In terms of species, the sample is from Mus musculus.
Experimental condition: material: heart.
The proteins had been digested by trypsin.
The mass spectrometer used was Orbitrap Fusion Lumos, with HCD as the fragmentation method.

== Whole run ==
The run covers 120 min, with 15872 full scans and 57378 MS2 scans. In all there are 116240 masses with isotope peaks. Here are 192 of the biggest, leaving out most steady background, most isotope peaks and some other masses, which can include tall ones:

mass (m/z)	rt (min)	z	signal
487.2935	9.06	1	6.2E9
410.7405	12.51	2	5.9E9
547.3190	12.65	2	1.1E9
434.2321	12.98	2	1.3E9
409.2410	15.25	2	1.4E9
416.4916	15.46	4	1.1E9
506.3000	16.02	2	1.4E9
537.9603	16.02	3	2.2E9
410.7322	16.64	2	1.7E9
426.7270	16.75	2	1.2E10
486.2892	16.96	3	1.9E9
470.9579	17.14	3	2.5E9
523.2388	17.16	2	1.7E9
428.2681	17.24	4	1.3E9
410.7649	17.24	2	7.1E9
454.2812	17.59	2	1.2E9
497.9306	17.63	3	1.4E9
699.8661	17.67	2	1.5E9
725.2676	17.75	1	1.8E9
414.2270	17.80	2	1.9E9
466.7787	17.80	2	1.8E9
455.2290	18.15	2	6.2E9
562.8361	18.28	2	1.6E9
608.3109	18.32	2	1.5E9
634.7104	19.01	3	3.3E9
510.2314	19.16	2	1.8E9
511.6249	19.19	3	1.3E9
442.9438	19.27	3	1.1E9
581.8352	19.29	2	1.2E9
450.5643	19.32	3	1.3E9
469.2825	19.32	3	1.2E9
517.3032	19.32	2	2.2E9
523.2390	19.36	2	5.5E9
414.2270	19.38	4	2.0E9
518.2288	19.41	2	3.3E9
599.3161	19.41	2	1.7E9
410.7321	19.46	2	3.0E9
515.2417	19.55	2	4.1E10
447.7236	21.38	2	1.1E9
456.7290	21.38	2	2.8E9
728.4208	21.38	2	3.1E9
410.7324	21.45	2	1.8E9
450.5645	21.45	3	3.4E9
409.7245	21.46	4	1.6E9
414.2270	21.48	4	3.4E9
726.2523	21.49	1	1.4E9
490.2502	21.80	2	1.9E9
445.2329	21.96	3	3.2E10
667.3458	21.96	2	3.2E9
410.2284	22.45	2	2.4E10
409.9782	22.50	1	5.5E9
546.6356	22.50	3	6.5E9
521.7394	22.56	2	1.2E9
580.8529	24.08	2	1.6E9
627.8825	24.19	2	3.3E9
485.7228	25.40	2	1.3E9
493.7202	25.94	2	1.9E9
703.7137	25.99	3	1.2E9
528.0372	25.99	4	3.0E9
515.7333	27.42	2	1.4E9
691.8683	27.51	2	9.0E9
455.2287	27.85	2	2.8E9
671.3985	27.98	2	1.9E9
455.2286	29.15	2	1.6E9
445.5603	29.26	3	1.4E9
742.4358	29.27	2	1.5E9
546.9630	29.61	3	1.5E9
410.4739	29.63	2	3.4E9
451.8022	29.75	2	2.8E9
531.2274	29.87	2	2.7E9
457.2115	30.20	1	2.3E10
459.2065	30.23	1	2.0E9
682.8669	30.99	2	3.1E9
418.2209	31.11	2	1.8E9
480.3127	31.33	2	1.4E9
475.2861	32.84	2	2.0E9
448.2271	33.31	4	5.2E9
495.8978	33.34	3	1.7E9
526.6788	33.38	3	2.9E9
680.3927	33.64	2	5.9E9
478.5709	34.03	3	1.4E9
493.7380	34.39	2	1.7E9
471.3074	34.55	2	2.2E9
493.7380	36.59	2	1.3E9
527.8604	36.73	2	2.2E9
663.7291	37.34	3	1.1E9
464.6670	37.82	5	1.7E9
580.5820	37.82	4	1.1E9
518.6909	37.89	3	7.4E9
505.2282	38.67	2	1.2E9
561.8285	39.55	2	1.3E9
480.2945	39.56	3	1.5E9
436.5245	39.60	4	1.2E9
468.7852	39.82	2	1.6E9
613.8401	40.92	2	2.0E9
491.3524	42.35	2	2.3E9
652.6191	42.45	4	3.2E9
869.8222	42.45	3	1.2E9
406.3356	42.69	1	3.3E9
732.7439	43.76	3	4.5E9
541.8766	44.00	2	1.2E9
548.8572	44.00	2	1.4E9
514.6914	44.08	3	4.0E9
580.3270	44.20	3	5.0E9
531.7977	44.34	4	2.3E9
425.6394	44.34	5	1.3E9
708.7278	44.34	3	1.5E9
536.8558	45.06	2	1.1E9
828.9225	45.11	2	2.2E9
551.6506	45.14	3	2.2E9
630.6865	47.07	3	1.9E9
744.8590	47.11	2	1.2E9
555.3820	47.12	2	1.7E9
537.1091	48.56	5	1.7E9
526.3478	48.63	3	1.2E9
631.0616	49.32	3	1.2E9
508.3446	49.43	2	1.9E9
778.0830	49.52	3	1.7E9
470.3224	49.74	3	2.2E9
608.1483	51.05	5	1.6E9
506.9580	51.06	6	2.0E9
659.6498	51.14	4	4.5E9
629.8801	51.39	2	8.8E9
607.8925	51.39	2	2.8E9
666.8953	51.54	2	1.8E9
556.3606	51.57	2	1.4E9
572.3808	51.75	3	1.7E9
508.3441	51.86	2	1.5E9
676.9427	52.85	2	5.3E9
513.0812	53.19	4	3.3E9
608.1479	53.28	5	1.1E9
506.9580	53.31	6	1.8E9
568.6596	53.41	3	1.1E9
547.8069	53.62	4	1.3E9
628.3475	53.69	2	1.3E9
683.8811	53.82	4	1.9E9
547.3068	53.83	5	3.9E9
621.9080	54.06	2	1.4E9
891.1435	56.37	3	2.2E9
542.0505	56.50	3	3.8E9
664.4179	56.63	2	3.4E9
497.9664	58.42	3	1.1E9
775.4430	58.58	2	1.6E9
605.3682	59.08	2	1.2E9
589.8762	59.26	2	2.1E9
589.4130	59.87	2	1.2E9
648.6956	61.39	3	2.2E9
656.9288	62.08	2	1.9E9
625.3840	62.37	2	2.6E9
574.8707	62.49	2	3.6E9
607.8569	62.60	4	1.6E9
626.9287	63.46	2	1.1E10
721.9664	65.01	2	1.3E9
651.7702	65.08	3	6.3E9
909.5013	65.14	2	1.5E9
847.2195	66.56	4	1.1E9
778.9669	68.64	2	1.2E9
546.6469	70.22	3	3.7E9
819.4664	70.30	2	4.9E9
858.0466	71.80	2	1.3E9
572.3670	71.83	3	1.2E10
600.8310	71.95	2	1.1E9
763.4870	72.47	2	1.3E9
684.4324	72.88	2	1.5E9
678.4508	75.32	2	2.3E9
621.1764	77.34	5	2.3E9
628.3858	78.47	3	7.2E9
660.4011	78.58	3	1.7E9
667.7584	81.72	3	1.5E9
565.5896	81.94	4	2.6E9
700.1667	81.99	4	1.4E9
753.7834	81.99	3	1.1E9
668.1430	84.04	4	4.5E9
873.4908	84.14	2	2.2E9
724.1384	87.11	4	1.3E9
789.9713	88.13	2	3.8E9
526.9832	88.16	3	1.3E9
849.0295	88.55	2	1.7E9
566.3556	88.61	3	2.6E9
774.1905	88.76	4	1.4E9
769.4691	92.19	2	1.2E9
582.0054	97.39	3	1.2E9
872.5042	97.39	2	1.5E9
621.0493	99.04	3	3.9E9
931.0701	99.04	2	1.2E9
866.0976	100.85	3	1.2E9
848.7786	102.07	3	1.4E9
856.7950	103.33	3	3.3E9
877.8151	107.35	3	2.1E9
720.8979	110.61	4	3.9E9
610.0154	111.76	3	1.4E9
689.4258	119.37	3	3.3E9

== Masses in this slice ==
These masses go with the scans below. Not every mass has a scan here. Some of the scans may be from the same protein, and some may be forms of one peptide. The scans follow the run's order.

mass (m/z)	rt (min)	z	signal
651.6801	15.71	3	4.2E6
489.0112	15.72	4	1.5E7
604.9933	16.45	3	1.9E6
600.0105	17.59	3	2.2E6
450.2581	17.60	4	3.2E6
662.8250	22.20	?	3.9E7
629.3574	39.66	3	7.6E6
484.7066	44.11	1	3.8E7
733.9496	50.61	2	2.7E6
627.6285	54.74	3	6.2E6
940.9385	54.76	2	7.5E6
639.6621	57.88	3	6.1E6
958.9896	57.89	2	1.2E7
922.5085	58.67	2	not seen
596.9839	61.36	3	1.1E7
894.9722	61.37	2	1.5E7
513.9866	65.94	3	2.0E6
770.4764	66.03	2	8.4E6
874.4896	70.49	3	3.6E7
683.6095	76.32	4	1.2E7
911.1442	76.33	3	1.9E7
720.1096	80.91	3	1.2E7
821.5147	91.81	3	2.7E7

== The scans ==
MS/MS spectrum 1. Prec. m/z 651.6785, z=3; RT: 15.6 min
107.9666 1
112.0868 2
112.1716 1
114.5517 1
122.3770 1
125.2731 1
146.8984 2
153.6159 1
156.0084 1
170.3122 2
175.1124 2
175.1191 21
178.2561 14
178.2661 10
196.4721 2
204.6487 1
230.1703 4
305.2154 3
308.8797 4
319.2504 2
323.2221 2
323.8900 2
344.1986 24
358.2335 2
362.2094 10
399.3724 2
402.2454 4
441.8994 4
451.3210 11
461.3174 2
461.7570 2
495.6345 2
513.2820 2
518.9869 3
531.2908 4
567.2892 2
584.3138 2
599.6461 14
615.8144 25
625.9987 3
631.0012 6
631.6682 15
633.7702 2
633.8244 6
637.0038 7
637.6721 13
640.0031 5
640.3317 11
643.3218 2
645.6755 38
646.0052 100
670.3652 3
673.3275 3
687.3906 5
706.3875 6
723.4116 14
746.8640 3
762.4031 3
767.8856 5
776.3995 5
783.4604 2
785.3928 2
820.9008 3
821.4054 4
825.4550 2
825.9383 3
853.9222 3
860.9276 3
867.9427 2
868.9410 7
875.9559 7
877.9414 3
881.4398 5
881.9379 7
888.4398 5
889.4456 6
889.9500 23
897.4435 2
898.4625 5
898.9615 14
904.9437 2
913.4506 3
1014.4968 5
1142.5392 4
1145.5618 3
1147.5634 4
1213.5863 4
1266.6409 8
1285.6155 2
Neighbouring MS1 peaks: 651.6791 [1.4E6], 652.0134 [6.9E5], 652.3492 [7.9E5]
Assigned peaks: 646.0052 (parent-17^3); 645.6755 (parent-18^3); 615.8144 (y(11)^2); 344.1986 (y(5)^2); 175.1191 (y(1)); 723.4116 (b(3)); 362.2094 (b(3)^2); 1266.6409 (b(9)); 881.9379 (b(13)-17^2+i); 633.8244 (b(9)^2); 706.3875 (b(3)-17); 776.3995 (b(11)^2); 687.3906 (y(5)); 881.4398 (b(13)-17^2); 767.8856 (b(11)-17^2); 1014.4968 (y(9)-17); 1213.5863 (y(11)-17); 531.2908 (y(4)); 402.2454 (y(3)); 913.4506 (y(8)-17); 305.2154 (tag ion); 825.9383 (b(12)^2); 673.3275 (y(12)^2); 670.3652 (y(5)-17); 746.8640 (y(13)^2); 461.7570 (b(5)^2); 513.2820 (y(4)-18); 112.0868 (imm R-17); 785.3928 (y(6)-17); 461.3174 (b(1))
Shortlist:
1. [TMTpro]-RFDAQTGADREVQR 99%

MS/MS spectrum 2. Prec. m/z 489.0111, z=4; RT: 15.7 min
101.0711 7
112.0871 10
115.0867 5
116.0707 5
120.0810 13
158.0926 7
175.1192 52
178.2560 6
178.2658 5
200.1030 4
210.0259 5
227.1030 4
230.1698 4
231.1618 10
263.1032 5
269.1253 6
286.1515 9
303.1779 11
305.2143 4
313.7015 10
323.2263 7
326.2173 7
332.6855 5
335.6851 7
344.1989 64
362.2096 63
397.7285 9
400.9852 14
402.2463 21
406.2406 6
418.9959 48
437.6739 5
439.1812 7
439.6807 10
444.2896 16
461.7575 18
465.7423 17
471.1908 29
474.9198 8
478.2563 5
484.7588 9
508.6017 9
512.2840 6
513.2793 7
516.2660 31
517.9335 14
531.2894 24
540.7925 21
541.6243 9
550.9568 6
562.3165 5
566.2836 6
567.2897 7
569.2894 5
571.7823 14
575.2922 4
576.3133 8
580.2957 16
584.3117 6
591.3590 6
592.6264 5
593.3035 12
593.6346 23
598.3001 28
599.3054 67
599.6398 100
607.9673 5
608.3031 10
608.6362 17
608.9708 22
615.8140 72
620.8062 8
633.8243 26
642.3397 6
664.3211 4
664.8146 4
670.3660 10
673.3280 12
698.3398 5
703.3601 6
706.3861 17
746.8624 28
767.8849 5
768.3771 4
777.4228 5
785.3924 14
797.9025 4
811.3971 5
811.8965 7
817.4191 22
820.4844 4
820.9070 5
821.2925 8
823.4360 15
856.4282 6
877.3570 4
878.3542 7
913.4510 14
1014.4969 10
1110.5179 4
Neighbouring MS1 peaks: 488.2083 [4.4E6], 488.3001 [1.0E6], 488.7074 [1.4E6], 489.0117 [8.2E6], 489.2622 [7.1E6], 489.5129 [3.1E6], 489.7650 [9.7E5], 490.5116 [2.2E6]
The same neutral mass as scan 1, in a different charge state and at about the same time. The peaks in common include scan 1's b(9)^2, y(1), y(3), y(4), y(5)^2, y(11)^2, y(12)^2 and y(13)^2.
Assigned peaks: 615.8140 (y(11)^2); 344.1989 (y(5)^2); 362.2096 (b(3)^2); 175.1192 (y(1)); 516.2660 (y(9)^2); 746.8624 (y(13)^2); 633.8243 (b(9)^2); 531.2894 (y(4)); 817.4191 (b(12)-17^2); 402.2463 (y(3)); 540.7925 (b(7)^2); 461.7575 (b(5)^2); 465.7423 (y(8)^2); 706.3861 (b(3)-17); 580.2957 (y(10)^2); 785.3924 (y(6)-17); 571.7823 (y(10)-17^2); 913.4510 (y(8)-17); 517.9335 (b(11)^3); 120.0810 (imm F); 673.3280 (y(12)^2); 303.1779 (y(2)); 670.3660 (y(5)-17); 1014.4969 (y(9)-17); 231.1618 (b(1)^2); 112.0871 (imm R-17); 286.1515 (y(2)-17); 397.7285 (b(4)^2); 484.7588 (parent-17^4); 576.3133 (b(8)^2); 474.9198 (b(10)^3); 101.0711 (imm Q); 158.0926 (y(1)-17); 335.6851 (y(5)-17^2); 513.2793 (y(4)-18); 591.3590 (b(2)-17); 512.2840 (b(6)^2); 856.4282 (y(7)-17); 550.9568 (b(12)^3); 703.3601 (b(10)-17^2); 263.1032 (int. FD); 767.8849 (b(11)-17^2); 777.4228 (b(4)-17); 200.1030 (int. AQ); 664.3211 (y(12)-18^2); 305.2143 (tag ion); 664.8146 (y(12)-17^2)
Shortlist:
1. [TMTpro]-RFDAQTGADREVQR 99%

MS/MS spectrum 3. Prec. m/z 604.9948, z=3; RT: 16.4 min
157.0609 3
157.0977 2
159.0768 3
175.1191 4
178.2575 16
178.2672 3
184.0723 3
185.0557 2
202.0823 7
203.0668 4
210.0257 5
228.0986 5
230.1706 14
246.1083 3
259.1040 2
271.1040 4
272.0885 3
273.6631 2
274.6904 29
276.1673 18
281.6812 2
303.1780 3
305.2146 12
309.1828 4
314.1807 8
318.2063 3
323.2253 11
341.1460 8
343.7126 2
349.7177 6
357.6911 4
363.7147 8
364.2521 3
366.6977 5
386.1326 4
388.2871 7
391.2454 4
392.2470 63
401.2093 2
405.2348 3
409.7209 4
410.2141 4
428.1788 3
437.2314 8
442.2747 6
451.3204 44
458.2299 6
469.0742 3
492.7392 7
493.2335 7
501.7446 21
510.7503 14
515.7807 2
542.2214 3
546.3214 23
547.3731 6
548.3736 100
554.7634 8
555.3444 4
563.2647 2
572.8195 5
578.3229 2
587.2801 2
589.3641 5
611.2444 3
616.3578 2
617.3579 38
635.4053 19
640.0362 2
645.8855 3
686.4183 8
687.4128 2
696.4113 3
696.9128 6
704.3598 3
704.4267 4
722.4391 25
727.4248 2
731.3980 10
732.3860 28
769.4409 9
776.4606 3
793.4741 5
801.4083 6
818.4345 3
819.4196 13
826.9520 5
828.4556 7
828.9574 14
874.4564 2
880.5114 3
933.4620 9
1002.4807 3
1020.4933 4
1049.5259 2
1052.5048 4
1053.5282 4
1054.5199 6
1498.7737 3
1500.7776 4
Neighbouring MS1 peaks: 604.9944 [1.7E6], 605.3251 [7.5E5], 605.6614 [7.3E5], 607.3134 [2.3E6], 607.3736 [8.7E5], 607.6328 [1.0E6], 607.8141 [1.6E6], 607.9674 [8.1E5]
Assigned peaks: 548.3736 (y(2)); 392.2470 (b(1)); 451.3204 (y(1)); 617.3579 (b(4)); 274.6904 (y(2)^2); 732.3860 (b(5)); 722.4391 (y(4)); 546.3214 (b(3)); 635.4053 (y(3)); 819.4196 (b(6)); 305.2146 (tag ion); 933.4620 (b(7)); 341.1460 (int. PGAN[Deamidated]); 202.0823 (int. SN); 801.4083 (b(6)-18); 793.4741 (y(5)); 228.0986 (int. SAS-18); 589.3641 (a(4)); 1020.4933 (b(8)); 203.0668 (int. N[Deamidated]S); 704.4267 (y(4)-18); 542.2214 (int. PGAN[Deamidated]SN); 184.0723 (int. SN-18); 318.2063 (y(3)^2); 880.5114 (y(6)); 364.2521 (a(1)); 1002.4807 (b(8)-18); 159.0768 (int. SA); 246.1083 (int. SAS); 428.1788 (int. PGAN[Deamidated]S); 185.0557 (int. N[Deamidated]S-18)
Shortlist:
1. [TMTpro]-SPGAN[Deamidated]SNSASSPK[TMTpro] 98%

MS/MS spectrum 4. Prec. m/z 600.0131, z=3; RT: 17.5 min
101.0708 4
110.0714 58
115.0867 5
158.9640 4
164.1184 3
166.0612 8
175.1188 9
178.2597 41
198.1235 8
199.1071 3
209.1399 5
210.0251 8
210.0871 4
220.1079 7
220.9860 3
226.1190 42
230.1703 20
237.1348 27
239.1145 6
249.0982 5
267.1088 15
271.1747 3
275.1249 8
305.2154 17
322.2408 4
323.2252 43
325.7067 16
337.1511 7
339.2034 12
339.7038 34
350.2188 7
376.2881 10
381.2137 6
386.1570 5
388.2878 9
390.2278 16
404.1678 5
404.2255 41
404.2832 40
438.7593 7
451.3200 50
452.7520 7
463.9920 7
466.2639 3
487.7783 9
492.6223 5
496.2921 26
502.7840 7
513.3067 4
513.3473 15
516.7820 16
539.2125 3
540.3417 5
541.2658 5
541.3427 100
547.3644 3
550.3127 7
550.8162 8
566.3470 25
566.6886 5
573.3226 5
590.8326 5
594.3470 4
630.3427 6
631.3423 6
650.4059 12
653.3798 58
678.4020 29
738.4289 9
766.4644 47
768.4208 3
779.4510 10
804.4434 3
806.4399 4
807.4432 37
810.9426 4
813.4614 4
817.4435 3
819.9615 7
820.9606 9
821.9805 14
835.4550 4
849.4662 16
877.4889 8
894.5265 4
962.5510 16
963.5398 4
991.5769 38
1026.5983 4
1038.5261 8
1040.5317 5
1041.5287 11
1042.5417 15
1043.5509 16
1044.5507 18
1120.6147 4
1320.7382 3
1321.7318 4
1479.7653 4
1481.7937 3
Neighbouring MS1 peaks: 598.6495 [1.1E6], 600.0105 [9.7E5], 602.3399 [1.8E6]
Assigned peaks: 541.3427 (b(2)); 653.3798 (y(3)); 110.0714 (imm H); 451.3200 (y(1)); 766.4644 (y(4)); 226.1190 (int. PQ); 404.2255 (b(4)^2); 404.2832 (b(1)); 991.5769 (y(6)); 807.4432 (b(4)); 339.7038 (b(3)^2); 678.4020 (b(3)); 496.2921 (y(6)^2); 566.3470 (y(2)); 305.2154 (tag ion); 516.7820 (b(6)^2); 513.3473 (a(2)); 267.1088 (int. HE); 339.2034 (int. PQL); 650.4059 (a(3)); 376.2881 (a(1)); 779.4510 (a(4)); 487.7783 (y(6)-17^2); 877.4889 (y(5)-17); 198.1235 (int. PQ-28); 275.1249 (int. HH); 438.7593 (y(5)-18^2); 452.7520 (b(5)^2); 239.1145 (int. HE-28); 404.1678 (int. HHE); 386.1570 (int. HHE-18); 573.3226 (b(7)^2); 541.2658 (int. PQLSD); 249.0982 (int. HE-18); 101.0708 (imm Q); 1120.6147 (y(7)); 894.5265 (y(5)); 271.1747 (b(2)^2)
Shortlist:
1. [TMTpro]-VHHEPQLSDK[TMTpro] 90%

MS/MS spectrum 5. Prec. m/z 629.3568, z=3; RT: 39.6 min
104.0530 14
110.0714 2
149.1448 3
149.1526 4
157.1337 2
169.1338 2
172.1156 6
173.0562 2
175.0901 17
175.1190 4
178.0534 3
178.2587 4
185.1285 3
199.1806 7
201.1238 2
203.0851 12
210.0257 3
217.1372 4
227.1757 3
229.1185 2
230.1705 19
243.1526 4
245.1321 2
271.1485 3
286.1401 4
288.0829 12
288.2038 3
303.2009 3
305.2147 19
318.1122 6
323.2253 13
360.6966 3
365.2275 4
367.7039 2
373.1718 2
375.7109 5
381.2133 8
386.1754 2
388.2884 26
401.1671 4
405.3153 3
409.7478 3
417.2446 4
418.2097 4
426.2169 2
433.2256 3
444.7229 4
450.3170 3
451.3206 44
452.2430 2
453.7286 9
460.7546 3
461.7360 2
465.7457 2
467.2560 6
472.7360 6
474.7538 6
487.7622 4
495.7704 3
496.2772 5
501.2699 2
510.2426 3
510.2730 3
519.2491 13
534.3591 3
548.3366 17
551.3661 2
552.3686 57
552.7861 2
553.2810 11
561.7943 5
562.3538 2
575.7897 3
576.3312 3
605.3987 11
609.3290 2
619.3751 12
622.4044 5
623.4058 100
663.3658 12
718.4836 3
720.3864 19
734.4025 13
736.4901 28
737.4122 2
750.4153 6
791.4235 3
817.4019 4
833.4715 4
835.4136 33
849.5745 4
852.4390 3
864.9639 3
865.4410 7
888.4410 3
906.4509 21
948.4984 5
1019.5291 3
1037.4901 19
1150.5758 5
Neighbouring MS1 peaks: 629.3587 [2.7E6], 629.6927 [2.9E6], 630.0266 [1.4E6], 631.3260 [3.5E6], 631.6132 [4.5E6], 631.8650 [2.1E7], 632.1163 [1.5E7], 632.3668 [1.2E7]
Assigned peaks: 623.4058 (y(3)); 552.3686 (y(2)); 451.3206 (y(1)); 736.4901 (y(4)); 720.3864 (int. DK[TMTpro]DG); 1037.4901 (b(7)); 305.2147 (tag ion); 175.0901 (a(2)); 548.3366 (int. DK[TMTpro]); 104.0530 (imm M); 519.2491 (b(7)^2); 734.4025 (int. ADK[TMTpro]D); 619.3751 (int. ADK[TMTpro]); 288.0829 (int. DGD); 663.3658 (int. DK[TMTpro]D); 203.0851 (b(2)); 605.3987 (y(3)-18); 199.1806 (int. LI-28); 865.4410 (b(5)); 318.1122 (b(3)); 750.4153 (b(4)); 375.7109 (b(4)^2); 1150.5758 (b(8)); 849.5745 (y(5)); 286.1401 (int. GDL); 401.1671 (int. DGDL); 227.1757 (int. LI); 433.2256 (b(5)^2); 718.4836 (y(4)-18); 303.2009 (y(3)-18^2); 510.2426 (b(7)-18^2); 185.1285 (int. IA); 575.7897 (b(8)^2); 534.3591 (y(2)-18); 157.1337 (int. IA-28); 201.1238 (int. DL-28); 173.0562 (int. DG); 229.1185 (int. DL); 461.7360 (b(6)^2)
Shortlist:
1. MADK[TMTpro]DGDLIATK[TMTpro] 99%

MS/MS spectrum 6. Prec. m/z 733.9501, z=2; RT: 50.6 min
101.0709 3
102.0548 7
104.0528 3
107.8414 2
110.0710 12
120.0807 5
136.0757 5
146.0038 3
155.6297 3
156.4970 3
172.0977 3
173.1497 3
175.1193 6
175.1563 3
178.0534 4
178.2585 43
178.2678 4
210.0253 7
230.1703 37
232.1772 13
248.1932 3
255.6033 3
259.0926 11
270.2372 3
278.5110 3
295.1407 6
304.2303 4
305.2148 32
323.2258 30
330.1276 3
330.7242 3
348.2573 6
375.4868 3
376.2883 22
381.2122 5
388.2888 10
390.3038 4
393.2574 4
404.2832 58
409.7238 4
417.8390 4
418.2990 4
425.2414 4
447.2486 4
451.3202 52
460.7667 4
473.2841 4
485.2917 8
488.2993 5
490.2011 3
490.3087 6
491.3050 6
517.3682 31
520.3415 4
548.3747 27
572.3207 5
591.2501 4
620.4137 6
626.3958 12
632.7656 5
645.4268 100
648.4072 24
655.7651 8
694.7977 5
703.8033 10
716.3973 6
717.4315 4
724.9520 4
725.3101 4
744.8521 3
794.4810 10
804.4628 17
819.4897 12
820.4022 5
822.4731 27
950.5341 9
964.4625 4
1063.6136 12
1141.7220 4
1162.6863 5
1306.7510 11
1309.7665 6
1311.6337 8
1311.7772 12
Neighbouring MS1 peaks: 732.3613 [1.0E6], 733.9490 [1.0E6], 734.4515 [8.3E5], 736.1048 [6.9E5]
Assigned peaks: 645.4268 (y(3)); 404.2832 (b(1)); 451.3202 (y(1)); 305.2148 (tag ion); 517.3682 (b(2)); 548.3747 (y(2)); 822.4731 (b(5)); 648.4072 (b(3)); 376.2883 (a(1)); 804.4628 (b(5)-18); 819.4897 (y(5)); 1063.6136 (y(7)); 794.4810 (a(5)); 950.5341 (y(6)); 620.4137 (a(3)); 717.4315 (b(4)-18); 104.0528 (imm M)
Shortlist:
1. [TMTpro]-VLMSSPPK[TMTpro] 99%

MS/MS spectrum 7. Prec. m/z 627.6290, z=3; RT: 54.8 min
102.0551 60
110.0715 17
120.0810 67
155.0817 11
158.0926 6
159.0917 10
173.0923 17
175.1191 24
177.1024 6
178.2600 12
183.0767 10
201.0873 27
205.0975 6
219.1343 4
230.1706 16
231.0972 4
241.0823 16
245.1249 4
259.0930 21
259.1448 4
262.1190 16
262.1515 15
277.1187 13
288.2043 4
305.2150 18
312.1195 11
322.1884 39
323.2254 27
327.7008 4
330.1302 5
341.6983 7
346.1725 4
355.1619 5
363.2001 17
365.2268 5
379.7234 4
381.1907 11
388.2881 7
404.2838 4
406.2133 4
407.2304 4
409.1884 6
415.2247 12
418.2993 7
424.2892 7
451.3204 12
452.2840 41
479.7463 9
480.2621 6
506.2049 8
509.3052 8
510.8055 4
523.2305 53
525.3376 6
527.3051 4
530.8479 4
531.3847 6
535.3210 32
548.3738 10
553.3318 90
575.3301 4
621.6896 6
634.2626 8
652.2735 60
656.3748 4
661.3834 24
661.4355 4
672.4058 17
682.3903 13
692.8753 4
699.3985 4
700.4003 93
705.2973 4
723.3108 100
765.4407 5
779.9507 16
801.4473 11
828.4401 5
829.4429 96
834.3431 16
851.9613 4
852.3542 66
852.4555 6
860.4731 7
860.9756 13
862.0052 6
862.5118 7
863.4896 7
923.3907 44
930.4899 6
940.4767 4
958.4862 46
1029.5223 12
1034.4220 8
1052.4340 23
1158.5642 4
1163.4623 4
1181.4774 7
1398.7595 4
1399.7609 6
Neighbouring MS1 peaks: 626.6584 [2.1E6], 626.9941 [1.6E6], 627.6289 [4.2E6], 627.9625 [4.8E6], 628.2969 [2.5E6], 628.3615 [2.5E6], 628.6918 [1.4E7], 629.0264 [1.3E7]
Assigned peaks: 723.3108 (y(6)); 829.4429 (b(4)); 700.4003 (b(3)); 553.3318 (b(2)); 120.0810 (imm F); 852.3542 (y(7)); 102.0551 (imm E); 652.2735 (y(5)); 523.2305 (y(4)); 958.4862 (b(5)); 923.3907 (y(8)); 452.2840 (b(1)); 535.3210 (b(2)-18); 201.0873 (int. EA); 175.1191 (y(1)); 1052.4340 (y(9)); 259.0930 (int. EE); 305.2150 (tag ion); 173.0923 (int. EA-28); 363.2001 (y(3)); 672.4058 (a(3)); 834.3431 (y(7)-18); 241.0823 (int. EE-18); 262.1190 (y(4)^2); 262.1515 (y(2)); 277.1187 (int. FE); 682.3903 (b(3)-18); 1029.5223 (b(6)); 801.4473 (a(4)); 312.1195 (int. EEA-18); 183.0767 (int. EA-18); 1034.4220 (y(9)-18); 634.2626 (y(5)-18); 506.2049 (y(4)-17); 424.2892 (a(1)); 1181.4774 (y(10)); 525.3376 (a(2)); 930.4899 (a(5)); 158.0926 (y(1)-17); 330.1302 (int. EEA); 245.1249 (y(2)-17); 705.2973 (y(6)-18); 346.1725 (y(3)-17); 231.0972 (int. EE-28); 1158.5642 (b(7)); 940.4767 (b(5)-18); 1163.4623 (y(10)-18)
Shortlist:
1. [TMTpro]-FTFEEAEAEC[Carbamidomethyl]TSR 99%

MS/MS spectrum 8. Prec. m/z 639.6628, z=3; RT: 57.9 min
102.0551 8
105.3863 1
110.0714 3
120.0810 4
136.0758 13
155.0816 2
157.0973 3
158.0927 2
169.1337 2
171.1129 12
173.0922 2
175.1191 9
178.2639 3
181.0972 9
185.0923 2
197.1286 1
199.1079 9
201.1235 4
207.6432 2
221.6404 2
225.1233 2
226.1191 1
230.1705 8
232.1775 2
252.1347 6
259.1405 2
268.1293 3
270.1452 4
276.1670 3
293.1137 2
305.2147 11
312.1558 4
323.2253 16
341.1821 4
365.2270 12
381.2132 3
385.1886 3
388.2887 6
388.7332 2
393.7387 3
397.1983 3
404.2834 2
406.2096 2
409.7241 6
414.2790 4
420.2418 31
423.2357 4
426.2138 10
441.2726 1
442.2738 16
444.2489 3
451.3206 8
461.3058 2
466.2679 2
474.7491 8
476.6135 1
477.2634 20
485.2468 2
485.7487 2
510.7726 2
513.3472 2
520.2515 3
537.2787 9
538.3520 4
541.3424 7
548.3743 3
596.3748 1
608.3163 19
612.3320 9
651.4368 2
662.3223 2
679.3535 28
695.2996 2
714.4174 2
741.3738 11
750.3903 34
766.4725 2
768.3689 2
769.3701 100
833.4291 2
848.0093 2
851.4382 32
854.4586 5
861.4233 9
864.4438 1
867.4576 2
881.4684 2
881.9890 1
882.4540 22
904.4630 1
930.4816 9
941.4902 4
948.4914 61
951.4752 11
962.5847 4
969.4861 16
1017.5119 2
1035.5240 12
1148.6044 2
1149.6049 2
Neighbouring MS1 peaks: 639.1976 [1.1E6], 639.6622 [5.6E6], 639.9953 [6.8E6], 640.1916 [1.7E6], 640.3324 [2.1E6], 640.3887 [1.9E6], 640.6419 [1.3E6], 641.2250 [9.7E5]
Assigned peaks: 769.3701 (b(4)); 948.4914 (y(9)); 750.3903 (y(7)); 851.4382 (y(8)); 420.2418 (b(1)); 679.3535 (y(6)); 882.4540 (b(5)); 477.2634 (b(2)); 608.3163 (y(5)); 969.4861 (b(6)); 136.0758 (imm Y); 1035.5240 (y(10)); 171.1129 (int. PT-28); 305.2147 (tag ion); 741.3738 (a(4)); 951.4752 (b(6)-18); 537.2787 (y(4)); 181.0972 (int. PT-18); 612.3320 (a(3)); 175.1191 (y(1)); 199.1079 (int. PT); 930.4816 (y(9)-18); 474.7491 (y(9)^2); 102.0551 (imm E); 252.1347 (int. PTA-18); 854.4586 (a(5)); 201.1235 (int. LS); 941.4902 (a(6)); 120.0810 (imm F); 270.1452 (int. PTA); 341.1821 (int. PTAA); 423.2357 (y(3)); 276.1670 (y(2)); 157.0973 (int. SP-28); 520.2515 (y(4)-17); 833.4291 (y(8)-18); 662.3223 (y(6)-17); 185.0923 (int. SP); 1017.5119 (y(10)-18); 155.0816 (int. TA-18); 406.2096 (y(3)-17); 259.1405 (y(2)-17); 1149.6049 (y(11)+i); 158.0927 (y(1)-17); 293.1137 (int. YE); 1148.6044 (y(11)); 173.0922 (int. TA); 864.4438 (b(5)-18)
Shortlist:
1. [TMTpro]-N[Deamidated]GYELSPTAAANFTR 99%

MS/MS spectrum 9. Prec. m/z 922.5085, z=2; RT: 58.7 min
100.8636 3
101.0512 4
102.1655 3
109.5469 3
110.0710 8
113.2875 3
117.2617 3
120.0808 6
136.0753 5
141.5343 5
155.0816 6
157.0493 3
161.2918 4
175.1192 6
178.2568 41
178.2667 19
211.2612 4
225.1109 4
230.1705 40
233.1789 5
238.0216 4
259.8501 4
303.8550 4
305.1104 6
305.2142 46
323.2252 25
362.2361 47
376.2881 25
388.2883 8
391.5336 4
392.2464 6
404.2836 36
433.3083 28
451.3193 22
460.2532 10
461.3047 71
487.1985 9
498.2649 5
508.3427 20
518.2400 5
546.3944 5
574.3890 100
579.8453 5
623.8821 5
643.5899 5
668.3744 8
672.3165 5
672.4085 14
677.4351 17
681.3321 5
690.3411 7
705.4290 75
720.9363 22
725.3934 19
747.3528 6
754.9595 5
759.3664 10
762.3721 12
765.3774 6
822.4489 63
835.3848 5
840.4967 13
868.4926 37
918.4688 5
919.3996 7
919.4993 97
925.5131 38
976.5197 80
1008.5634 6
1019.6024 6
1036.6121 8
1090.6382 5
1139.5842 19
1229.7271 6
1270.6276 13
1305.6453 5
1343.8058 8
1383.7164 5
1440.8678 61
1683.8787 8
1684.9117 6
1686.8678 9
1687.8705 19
Assigned peaks: 574.3890 (b(3)); 919.4993 (y(6)); 976.5197 (y(7)); 705.4290 (b(4)); 461.3047 (b(2)); 822.4489 (y(5)); 362.2361 (b(1)); 305.2142 (tag ion); 925.5131 (b(6)); 868.4926 (b(5)); 433.3083 (a(2)); 451.3193 (y(1)); 508.3427 (y(2)); 1139.5842 (y(8)); 725.3934 (y(4)); 677.4351 (a(4)); 1270.6276 (y(9)); 840.4967 (a(5)); 460.2532 (y(6)^2); 668.3744 (y(3)); 155.0816 (int. GP); 1383.7164 (y(10)); 136.0753 (imm Y); 546.3944 (a(3))
Shortlist:
1. [TMTpro]-GVLMYGPPGC[Carbamidomethyl]GK[TMTpro] 99%

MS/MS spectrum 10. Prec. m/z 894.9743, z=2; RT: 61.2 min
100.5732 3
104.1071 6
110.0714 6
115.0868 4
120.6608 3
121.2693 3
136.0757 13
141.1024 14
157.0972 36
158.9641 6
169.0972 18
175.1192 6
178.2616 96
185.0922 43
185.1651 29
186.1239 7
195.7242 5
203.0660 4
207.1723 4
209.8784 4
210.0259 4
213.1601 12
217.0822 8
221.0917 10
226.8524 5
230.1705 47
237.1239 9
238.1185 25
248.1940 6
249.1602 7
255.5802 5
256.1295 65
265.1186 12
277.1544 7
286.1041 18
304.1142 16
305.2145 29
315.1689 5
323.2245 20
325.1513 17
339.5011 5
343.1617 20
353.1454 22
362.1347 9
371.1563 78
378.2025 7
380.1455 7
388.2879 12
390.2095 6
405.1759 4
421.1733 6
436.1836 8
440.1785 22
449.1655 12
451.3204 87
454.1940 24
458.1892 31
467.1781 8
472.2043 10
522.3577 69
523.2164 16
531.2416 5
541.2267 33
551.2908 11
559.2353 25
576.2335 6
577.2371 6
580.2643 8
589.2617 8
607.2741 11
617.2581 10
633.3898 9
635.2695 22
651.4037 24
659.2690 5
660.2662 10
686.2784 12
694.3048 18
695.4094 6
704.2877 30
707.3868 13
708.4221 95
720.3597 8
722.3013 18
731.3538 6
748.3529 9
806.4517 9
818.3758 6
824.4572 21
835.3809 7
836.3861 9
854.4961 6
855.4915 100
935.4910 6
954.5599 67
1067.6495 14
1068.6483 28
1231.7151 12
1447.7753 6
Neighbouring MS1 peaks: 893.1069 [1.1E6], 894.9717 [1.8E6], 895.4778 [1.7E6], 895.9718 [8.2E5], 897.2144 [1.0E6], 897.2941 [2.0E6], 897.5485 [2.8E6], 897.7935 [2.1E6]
Assigned peaks: 855.4915 (y(5)); 708.4221 (y(4)); 451.3204 (y(1)); 371.1563 (int. PASD); 522.3577 (y(2)); 954.5599 (y(6)); 256.1295 (b(3)); 185.0922 (b(2)); 157.0972 (a(2)); 541.2267 (b(6)-18); 458.1892 (b(5)); 704.2877 (b(7)-18); 305.2145 (tag ion); 185.1651 (int. IV-28); 559.2353 (b(6)); 238.1185 (b(3)-18); 651.4037 (y(3)); 440.1785 (b(5)-18); 635.2695 (int. PASDTY); 343.1617 (b(4)); 694.3048 (a(7)); 286.1041 (int. SDT-18); 722.3013 (b(7)); 169.0972 (int. PA); 325.1513 (b(4)-18); 304.1142 (int. SDT); 141.1024 (int. PA-28); 1067.6495 (y(7)); 136.0757 (imm Y); 265.1186 (int. TY); 213.1601 (int. IV); 472.2043 (int. PASDT); 237.1239 (int. TY-28); 362.1347 (int. DTY-18); 633.3898 (y(3)-18); 467.1781 (int. SDTY); 217.0822 (int. DT); 835.3809 (b(8)); 277.1544 (int. YI); 380.1455 (int. DTY); 249.1602 (int. YI-28); 378.2025 (int. TYI); 315.1689 (a(4)); 531.2416 (a(6)); 203.0660 (int. SD); 405.1759 (int. FGEA)
Shortlist:
1. SPASDTYIVFGEAK[TMTpro] 99%

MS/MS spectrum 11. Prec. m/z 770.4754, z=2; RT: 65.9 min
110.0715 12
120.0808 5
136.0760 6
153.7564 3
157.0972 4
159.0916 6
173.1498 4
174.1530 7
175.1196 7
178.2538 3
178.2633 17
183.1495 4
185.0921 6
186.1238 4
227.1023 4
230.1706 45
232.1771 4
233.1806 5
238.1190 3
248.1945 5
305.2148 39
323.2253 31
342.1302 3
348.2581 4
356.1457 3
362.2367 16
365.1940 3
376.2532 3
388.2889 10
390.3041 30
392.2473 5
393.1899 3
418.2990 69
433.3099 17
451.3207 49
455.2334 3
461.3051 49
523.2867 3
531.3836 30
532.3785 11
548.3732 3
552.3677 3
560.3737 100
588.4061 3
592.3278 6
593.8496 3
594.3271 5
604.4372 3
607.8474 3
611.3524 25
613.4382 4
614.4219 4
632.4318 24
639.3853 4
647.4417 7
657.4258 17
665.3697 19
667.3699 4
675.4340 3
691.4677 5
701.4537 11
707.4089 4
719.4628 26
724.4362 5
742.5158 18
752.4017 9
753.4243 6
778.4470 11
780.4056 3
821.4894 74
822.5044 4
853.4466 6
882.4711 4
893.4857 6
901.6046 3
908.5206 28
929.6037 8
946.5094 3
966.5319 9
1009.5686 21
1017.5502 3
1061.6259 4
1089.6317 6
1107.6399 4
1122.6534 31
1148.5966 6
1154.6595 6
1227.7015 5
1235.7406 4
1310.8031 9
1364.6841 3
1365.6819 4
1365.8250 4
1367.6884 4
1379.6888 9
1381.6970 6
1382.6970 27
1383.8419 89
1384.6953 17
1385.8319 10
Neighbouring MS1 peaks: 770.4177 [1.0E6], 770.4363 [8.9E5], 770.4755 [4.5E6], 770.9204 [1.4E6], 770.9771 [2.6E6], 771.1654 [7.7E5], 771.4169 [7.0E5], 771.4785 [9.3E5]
Assigned peaks: 821.4894 (y(4)); 418.2990 (b(1)); 451.3207 (y(1)); 305.2148 (tag ion); 1122.6534 (y(7)); 531.3836 (b(2)); 390.3041 (a(1)); 908.5206 (y(5)); 719.4628 (b(4)); 611.3524 (y(2)); 632.4318 (b(3)); 1009.5686 (y(6)); 433.3099 (y(1)-18); 701.4537 (b(4)-18); 929.6037 (b(6)); 1089.6317 (b(7)); 724.4362 (y(3)); 594.3271 (y(2)-17); 691.4677 (a(4)); 614.4219 (b(3)-18); 707.4089 (y(3)-17); 604.4372 (a(3)); 901.6046 (a(6))
Shortlist:
1. [TMTpro]-ILTSPLC[Carbamidomethyl]K[TMTpro] 99%

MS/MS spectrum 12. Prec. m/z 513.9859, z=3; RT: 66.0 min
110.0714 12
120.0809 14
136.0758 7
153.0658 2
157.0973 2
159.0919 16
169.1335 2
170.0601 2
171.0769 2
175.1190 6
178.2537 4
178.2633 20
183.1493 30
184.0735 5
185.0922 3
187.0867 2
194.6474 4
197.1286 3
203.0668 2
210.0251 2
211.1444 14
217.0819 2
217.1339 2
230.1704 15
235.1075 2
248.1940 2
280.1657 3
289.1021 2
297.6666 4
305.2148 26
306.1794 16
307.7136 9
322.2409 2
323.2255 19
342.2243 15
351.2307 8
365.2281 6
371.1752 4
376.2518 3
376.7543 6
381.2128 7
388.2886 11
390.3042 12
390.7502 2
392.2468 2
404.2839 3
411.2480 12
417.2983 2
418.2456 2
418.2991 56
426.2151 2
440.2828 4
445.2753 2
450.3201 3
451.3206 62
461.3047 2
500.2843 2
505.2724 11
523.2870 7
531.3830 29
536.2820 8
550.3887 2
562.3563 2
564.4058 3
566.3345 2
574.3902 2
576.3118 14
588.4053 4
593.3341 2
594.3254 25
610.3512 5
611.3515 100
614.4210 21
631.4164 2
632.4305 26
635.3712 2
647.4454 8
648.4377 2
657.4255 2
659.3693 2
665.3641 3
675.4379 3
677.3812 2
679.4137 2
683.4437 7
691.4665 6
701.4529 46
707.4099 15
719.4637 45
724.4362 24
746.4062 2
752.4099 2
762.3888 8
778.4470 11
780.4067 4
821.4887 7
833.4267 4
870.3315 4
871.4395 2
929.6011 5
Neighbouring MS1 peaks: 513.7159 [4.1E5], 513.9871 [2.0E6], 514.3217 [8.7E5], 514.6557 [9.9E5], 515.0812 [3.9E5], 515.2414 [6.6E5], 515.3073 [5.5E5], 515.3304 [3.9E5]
The same neutral mass as scan 11, in a different charge state and at about the same time. The peaks in common include scan 11's b(2), b(3), b(4), b(6), y(1), y(2), y(3) and y(4).
Assigned peaks: 611.3515 (y(2)); 451.3206 (y(1)); 418.2991 (b(1)); 701.4529 (b(4)-18); 719.4637 (b(4)); 183.1493 (int. PL-28); 531.3830 (b(2)); 632.4305 (b(3)); 305.2148 (tag ion); 594.3254 (y(2)-17); 724.4362 (y(3)); 614.4210 (b(3)-18); 306.1794 (y(2)^2); 707.4099 (y(3)-17); 211.1444 (int. PL); 390.3042 (a(1)); 411.2480 (y(4)^2); 821.4887 (y(4)); 691.4665 (a(4)); 929.6011 (b(6)); 371.1752 (int. PLC[Carbamidomethyl]); 297.6666 (y(2)-17^2); 185.0922 (int. SP); 157.0973 (int. SP-28)
Shortlist:
1. [TMTpro]-ILTSPLC[Carbamidomethyl]K[TMTpro] 99%

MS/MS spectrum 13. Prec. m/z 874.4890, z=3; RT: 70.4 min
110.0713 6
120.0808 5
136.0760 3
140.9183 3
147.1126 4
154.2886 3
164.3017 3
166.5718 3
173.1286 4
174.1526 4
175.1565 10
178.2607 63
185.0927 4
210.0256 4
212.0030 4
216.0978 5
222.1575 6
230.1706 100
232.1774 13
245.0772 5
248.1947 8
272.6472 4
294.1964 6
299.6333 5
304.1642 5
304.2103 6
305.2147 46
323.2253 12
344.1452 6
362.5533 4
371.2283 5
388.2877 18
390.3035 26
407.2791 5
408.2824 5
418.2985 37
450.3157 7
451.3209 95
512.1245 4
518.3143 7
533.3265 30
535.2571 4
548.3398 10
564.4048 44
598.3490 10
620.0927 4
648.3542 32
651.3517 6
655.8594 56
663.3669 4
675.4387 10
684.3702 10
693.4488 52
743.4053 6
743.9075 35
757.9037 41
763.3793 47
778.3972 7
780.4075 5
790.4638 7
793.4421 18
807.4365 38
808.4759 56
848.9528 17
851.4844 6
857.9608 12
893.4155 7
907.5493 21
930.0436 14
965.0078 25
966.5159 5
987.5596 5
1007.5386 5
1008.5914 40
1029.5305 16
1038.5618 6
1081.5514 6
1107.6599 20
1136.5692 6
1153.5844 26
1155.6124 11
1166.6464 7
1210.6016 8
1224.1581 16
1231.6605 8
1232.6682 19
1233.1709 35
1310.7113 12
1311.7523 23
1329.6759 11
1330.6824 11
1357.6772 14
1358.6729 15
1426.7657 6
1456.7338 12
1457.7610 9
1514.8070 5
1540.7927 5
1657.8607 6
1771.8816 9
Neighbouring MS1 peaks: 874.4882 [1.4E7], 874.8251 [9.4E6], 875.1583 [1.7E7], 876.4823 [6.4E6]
Assigned peaks: 451.3209 (y(1)); 655.8594 (b(6)^2); 808.4759 (y(4)); 693.4488 (y(3)); 763.3793 (b(4)); 305.2147 (tag ion); 564.4048 (y(2)); 757.9037 (b(8)^2); 1008.5914 (y(6)); 807.4365 (b(9)^2); 418.2985 (b(1)); 648.3542 (b(3)); 533.3265 (b(2)); 390.3035 (a(1)); 965.0078 (b(12)^2); 1311.7523 (y(9)); 907.5493 (y(5)); 1107.6599 (y(7)); 848.9528 (b(10)-18^2); 1029.5305 (b(13)^2); 930.0436 (y(11)^2); 1310.7113 (b(6)); 857.9608 (b(10)^2); 598.3490 (b(5)^2); 684.3702 (b(7)^2); 675.4387 (y(3)-18); 548.3398 (int. DK[TMTpro]); 790.4638 (y(4)-18); 778.3972 (int. DDDK[TMTpro]); 1426.7657 (y(10)); 344.1452 (int. VDE); 1514.8070 (b(8)); 304.1642 (int. GFV); 245.0772 (int. DE); 120.0808 (imm F); 987.5596 (y(12)^2); 663.3669 (int. DDK[TMTpro])
Shortlist:
1. [TMTpro]-IDDDK[TMTpro]DGFVTVDELK[TMTpro] 99%

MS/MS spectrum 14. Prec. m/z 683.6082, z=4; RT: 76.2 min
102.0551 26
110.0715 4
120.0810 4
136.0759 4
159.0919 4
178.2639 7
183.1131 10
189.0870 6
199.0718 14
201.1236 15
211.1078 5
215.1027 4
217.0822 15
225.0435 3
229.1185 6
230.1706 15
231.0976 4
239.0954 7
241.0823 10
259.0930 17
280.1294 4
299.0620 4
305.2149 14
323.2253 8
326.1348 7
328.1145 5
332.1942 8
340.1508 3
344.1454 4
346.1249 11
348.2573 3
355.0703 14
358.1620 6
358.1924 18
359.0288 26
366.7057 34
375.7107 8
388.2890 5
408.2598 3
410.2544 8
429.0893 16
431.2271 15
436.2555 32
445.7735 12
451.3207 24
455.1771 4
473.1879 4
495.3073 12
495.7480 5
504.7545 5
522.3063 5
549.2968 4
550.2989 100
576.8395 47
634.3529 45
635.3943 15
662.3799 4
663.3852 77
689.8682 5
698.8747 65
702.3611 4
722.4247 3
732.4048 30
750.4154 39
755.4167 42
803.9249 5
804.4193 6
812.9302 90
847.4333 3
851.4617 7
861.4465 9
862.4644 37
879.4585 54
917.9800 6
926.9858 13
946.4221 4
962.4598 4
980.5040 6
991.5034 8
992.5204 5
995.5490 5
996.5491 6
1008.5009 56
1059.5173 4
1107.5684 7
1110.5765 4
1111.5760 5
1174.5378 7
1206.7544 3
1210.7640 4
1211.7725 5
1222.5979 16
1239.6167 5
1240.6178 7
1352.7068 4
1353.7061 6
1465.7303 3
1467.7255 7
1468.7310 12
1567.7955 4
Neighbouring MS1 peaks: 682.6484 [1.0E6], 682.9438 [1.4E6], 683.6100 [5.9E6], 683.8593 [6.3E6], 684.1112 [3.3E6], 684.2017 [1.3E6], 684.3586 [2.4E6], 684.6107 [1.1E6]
Assigned peaks: 550.2989 (b(2)); 812.9302 (y(11)^2); 663.3852 (b(3)); 698.8747 (y(9)^2); 1008.5009 (b(6)); 879.4585 (b(5)); 576.8395 (y(7)^2); 634.3529 (y(8)^2); 755.4167 (y(10)^2); 750.4154 (b(4)); 862.4644 (y(12)^2); 436.2555 (b(1)); 732.4048 (b(4)-18); 102.0551 (imm E); 451.3207 (y(1)); 259.0930 (int. EE); 1222.5979 (b(8)); 217.0822 (int. SE); 201.1236 (int. LS); 635.3943 (a(3)); 305.2149 (tag ion); 199.0718 (int. SE-18); 926.9858 (y(13)^2); 445.7735 (y(5)^2); 495.3073 (y(6)^2); 346.1249 (int. SEE); 241.0823 (int. EE-18); 183.1131 (int. LS-18); 861.4465 (b(5)-18); 410.2544 (y(4)^2); 991.5034 (y(14)^2); 1107.5684 (b(7)); 326.1348 (int. EVD-18); 851.4617 (a(5)); 189.0870 (int. SE-28); 980.5040 (a(6)); 804.4193 (y(11)-17^2); 917.9800 (y(13)-18^2); 358.1620 (int. EEV); 229.1185 (int. EV); 803.9249 (y(11)-18^2); 211.1078 (int. EV-18); 522.3063 (a(2)); 689.8682 (y(9)-18^2); 328.1145 (int. SEE-18); 344.1454 (int. EVD); 473.1879 (int. EEVD); 136.0759 (imm Y); 215.1027 (int. VD); 231.0976 (int. EE-28); 340.1508 (int. EEV-18); 408.2598 (a(1)); 722.4247 (a(4))
Shortlist:
1. [TMTpro]-MNLSEEVDLEDYVARPDK[TMTpro] 99%

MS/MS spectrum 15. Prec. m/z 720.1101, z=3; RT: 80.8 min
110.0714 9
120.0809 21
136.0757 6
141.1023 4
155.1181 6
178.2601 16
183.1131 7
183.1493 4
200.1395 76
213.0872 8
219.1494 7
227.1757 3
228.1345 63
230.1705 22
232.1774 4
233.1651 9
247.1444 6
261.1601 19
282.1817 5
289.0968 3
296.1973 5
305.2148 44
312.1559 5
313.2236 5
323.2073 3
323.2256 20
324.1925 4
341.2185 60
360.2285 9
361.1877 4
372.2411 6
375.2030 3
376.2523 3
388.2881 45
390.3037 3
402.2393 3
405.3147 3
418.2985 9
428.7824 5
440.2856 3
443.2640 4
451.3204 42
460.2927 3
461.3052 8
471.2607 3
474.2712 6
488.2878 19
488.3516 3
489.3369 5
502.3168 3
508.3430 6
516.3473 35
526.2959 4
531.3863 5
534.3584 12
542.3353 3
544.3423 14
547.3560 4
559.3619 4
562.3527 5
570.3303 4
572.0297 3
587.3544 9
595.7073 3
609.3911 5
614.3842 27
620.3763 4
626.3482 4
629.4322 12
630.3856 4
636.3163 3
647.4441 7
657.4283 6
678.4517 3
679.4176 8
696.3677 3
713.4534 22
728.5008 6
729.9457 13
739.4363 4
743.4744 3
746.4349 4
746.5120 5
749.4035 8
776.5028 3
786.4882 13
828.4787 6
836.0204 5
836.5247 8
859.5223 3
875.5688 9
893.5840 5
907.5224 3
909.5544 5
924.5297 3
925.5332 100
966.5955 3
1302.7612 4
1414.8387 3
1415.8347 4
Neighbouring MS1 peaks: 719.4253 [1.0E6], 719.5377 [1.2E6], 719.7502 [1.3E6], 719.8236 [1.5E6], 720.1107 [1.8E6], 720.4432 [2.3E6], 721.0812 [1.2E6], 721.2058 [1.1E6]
Assigned peaks: 925.5332 (y(5)); 200.1395 (a(2)); 228.1345 (b(2)); 341.2185 (b(3)); 305.2148 (tag ion); 451.3204 (y(1)); 516.3473 (int. TK[TMTpro]-18); 614.3842 (y(2)); 713.4534 (y(3)); 120.0809 (imm F); 488.2878 (b(4)); 261.1601 (int. LF); 729.9457 (y(7)^2); 786.4882 (y(8)^2); 534.3584 (int. TK[TMTpro]); 629.4322 (int. ITK[TMTpro]-18); 587.3544 (b(5)); 360.2285 (int. LFV); 233.1651 (int. LF-28); 213.0872 (int. PD); 836.5247 (y(9)^2+i); 679.4176 (y(6)^2); 647.4441 (int. ITK[TMTpro]); 219.1494 (int. FV-28); 136.0757 (imm Y); 828.4787 (y(4)); 247.1444 (int. FV); 746.5120 (int. VITK[TMTpro]); 836.0204 (y(9)^2); 312.1559 (int. PDV); 909.5544 (y(10)^2); 313.2236 (a(3)); 559.3619 (a(5)); 324.1925 (b(3)-17); 570.3303 (b(5)-17); 746.4349 (int. TK[TMTpro]PD); 471.2607 (b(4)-17); 227.1757 (int. IL); 460.2927 (a(4)); 323.2073 (b(3)-18); 907.5224 (y(5)-18)
Shortlist:
1. NILFVITK[TMTpro]PDVYK[TMTpro] 99%

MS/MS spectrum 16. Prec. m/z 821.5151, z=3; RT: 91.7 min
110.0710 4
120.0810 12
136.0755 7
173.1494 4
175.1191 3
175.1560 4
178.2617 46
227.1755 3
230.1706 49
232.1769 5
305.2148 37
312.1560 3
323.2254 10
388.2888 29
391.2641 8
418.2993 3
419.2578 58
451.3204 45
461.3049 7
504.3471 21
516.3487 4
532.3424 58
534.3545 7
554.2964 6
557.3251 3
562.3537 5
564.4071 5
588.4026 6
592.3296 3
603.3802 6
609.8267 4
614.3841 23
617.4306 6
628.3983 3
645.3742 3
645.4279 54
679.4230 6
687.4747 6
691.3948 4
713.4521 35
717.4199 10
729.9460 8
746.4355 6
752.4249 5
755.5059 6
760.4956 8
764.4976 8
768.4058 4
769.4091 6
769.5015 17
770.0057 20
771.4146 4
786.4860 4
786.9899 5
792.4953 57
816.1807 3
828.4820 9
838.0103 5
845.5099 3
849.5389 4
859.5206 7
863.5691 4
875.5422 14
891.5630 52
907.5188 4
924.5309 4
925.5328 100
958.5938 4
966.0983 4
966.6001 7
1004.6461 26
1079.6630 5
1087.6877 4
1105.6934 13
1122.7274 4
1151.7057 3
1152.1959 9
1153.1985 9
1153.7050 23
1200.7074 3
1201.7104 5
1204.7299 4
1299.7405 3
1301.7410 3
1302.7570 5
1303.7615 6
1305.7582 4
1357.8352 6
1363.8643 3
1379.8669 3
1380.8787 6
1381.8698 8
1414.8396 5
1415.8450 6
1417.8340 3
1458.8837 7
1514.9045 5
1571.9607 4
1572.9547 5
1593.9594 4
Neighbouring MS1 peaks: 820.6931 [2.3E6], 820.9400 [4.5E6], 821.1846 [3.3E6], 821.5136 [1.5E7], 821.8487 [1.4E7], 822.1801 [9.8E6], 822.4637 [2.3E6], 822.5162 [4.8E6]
Against scan 15, the neutral mass is about 304.21 Da heavier. The peaks in common include scan 15's y(1), y(2), y(3), y(4), y(5), y(6)^2, y(7)^2 and y(8)^2. Moved by the same mass: that scan's b(2) to 532.3424, b(3) to 645.4279, b(4) to 792.4953, b(5) to 891.5630.
Assigned peaks: 925.5328 (y(5)); 532.3424 (b(2)); 419.2578 (b(1)); 792.4953 (b(4)); 645.4279 (b(3)); 891.5630 (b(5)); 451.3204 (y(1)); 305.2148 (tag ion); 713.4521 (y(3)); 1004.6461 (b(6)); 614.3841 (y(2)); 504.3471 (a(2)); 770.0057 (b(8)^2+i); 769.5015 (b(8)^2); 875.5422 (b(10)^2); 1105.6934 (b(7)); 120.0810 (imm F); 828.4820 (y(4)); 764.4976 (a(4)); 729.9460 (y(7)^2); 760.4956 (b(8)-18^2); 391.2641 (a(1)); 136.0755 (imm Y); 1458.8837 (y(7)); 966.6001 (y(11)^2+i); 534.3545 (int. TK[TMTpro]); 679.4230 (y(6)^2); 617.4306 (a(3)); 746.4355 (int. TK[TMTpro]PD); 1357.8352 (y(6)); 1572.9547 (y(8)+i); 786.9899 (y(8)^2+i); 907.5188 (y(5)-18); 1087.6877 (b(7)-18); 1571.9607 (y(8)); 516.3487 (int. TK[TMTpro]-18); 786.4860 (y(8)^2); 966.0983 (y(11)^2); 863.5691 (a(5)); 628.3983 (b(3)-17); 312.1560 (int. PDV); 227.1755 (int. IL)
Shortlist:
1. [TMTpro]-NILFVITK[TMTpro]PDVYK[TMTpro] 99%

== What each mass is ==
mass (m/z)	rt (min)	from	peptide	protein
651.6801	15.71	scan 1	[TMTpro]-RFDAQTGADREVQR	Psmc4
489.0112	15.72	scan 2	[TMTpro]-RFDAQTGADREVQR	Psmc4
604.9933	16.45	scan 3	[TMTpro]-SPGAN[Deamidated]SNSASSPK[TMTpro]	Naca
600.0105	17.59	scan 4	[TMTpro]-VHHEPQLSDK[TMTpro]	Calu
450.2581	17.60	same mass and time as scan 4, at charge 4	[TMTpro]-VHHEPQLSDK[TMTpro]	Calu
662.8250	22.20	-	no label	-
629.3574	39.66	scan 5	MADK[TMTpro]DGDLIATK[TMTpro]	Calu
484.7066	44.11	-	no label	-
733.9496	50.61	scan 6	[TMTpro]-VLMSSPPK[TMTpro]	Naca
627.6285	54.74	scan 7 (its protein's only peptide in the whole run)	[TMTpro]-FTFEEAEAEC[Carbamidomethyl]TSR	Vcan (rests on one peptide)
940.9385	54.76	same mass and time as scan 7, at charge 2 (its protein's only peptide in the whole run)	[TMTpro]-FTFEEAEAEC[Carbamidomethyl]TSR	Vcan (rests on one peptide)
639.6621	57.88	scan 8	[TMTpro]-N[Deamidated]GYELSPTAAANFTR	Psmb2
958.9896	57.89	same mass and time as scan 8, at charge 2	[TMTpro]-N[Deamidated]GYELSPTAAANFTR	Psmb2
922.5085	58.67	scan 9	[TMTpro]-GVLMYGPPGC[Carbamidomethyl]GK[TMTpro]	Psmc4
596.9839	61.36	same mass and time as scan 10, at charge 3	SPASDTYIVFGEAK[TMTpro]	Naca
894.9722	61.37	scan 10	SPASDTYIVFGEAK[TMTpro]	Naca
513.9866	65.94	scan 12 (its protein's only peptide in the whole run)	[TMTpro]-ILTSPLC[Carbamidomethyl]K[TMTpro]	Scgb1a1 (rests on one peptide)
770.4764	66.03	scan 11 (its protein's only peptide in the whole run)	[TMTpro]-ILTSPLC[Carbamidomethyl]K[TMTpro]	Scgb1a1 (rests on one peptide)
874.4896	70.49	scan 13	[TMTpro]-IDDDK[TMTpro]DGFVTVDELK[TMTpro]	Calu
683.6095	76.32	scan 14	[TMTpro]-MNLSEEVDLEDYVARPDK[TMTpro]	Psmc4
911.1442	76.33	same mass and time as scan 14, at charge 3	[TMTpro]-MNLSEEVDLEDYVARPDK[TMTpro]	Psmc4
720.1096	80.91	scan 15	NILFVITK[TMTpro]PDVYK[TMTpro]	Naca
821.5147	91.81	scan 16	[TMTpro]-NILFVITK[TMTpro]PDVYK[TMTpro]	Naca

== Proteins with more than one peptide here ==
- Scans 1, 2, 9 and 14: 3 peptides of 26S proteasome regulatory subunit 6B (Psmc4, P54775). These scans cover residues 201-212, 274-287 and 352-369 of its 418 residues.
- Scans 3, 6, 10, 15 and 16: 4 peptides of Nascent polypeptide-associated complex subunit alpha, muscle-specific form (Naca, P70670). These scans cover residues 1711-1718, 1807-1819 and 2073-2099 of its 2187 residues.
- Scans 4, 5 and 13: 3 peptides of Calumenin (Calu, O35887). These scans cover residues 28-37, 80-94 and 162-173 of its 315 residues.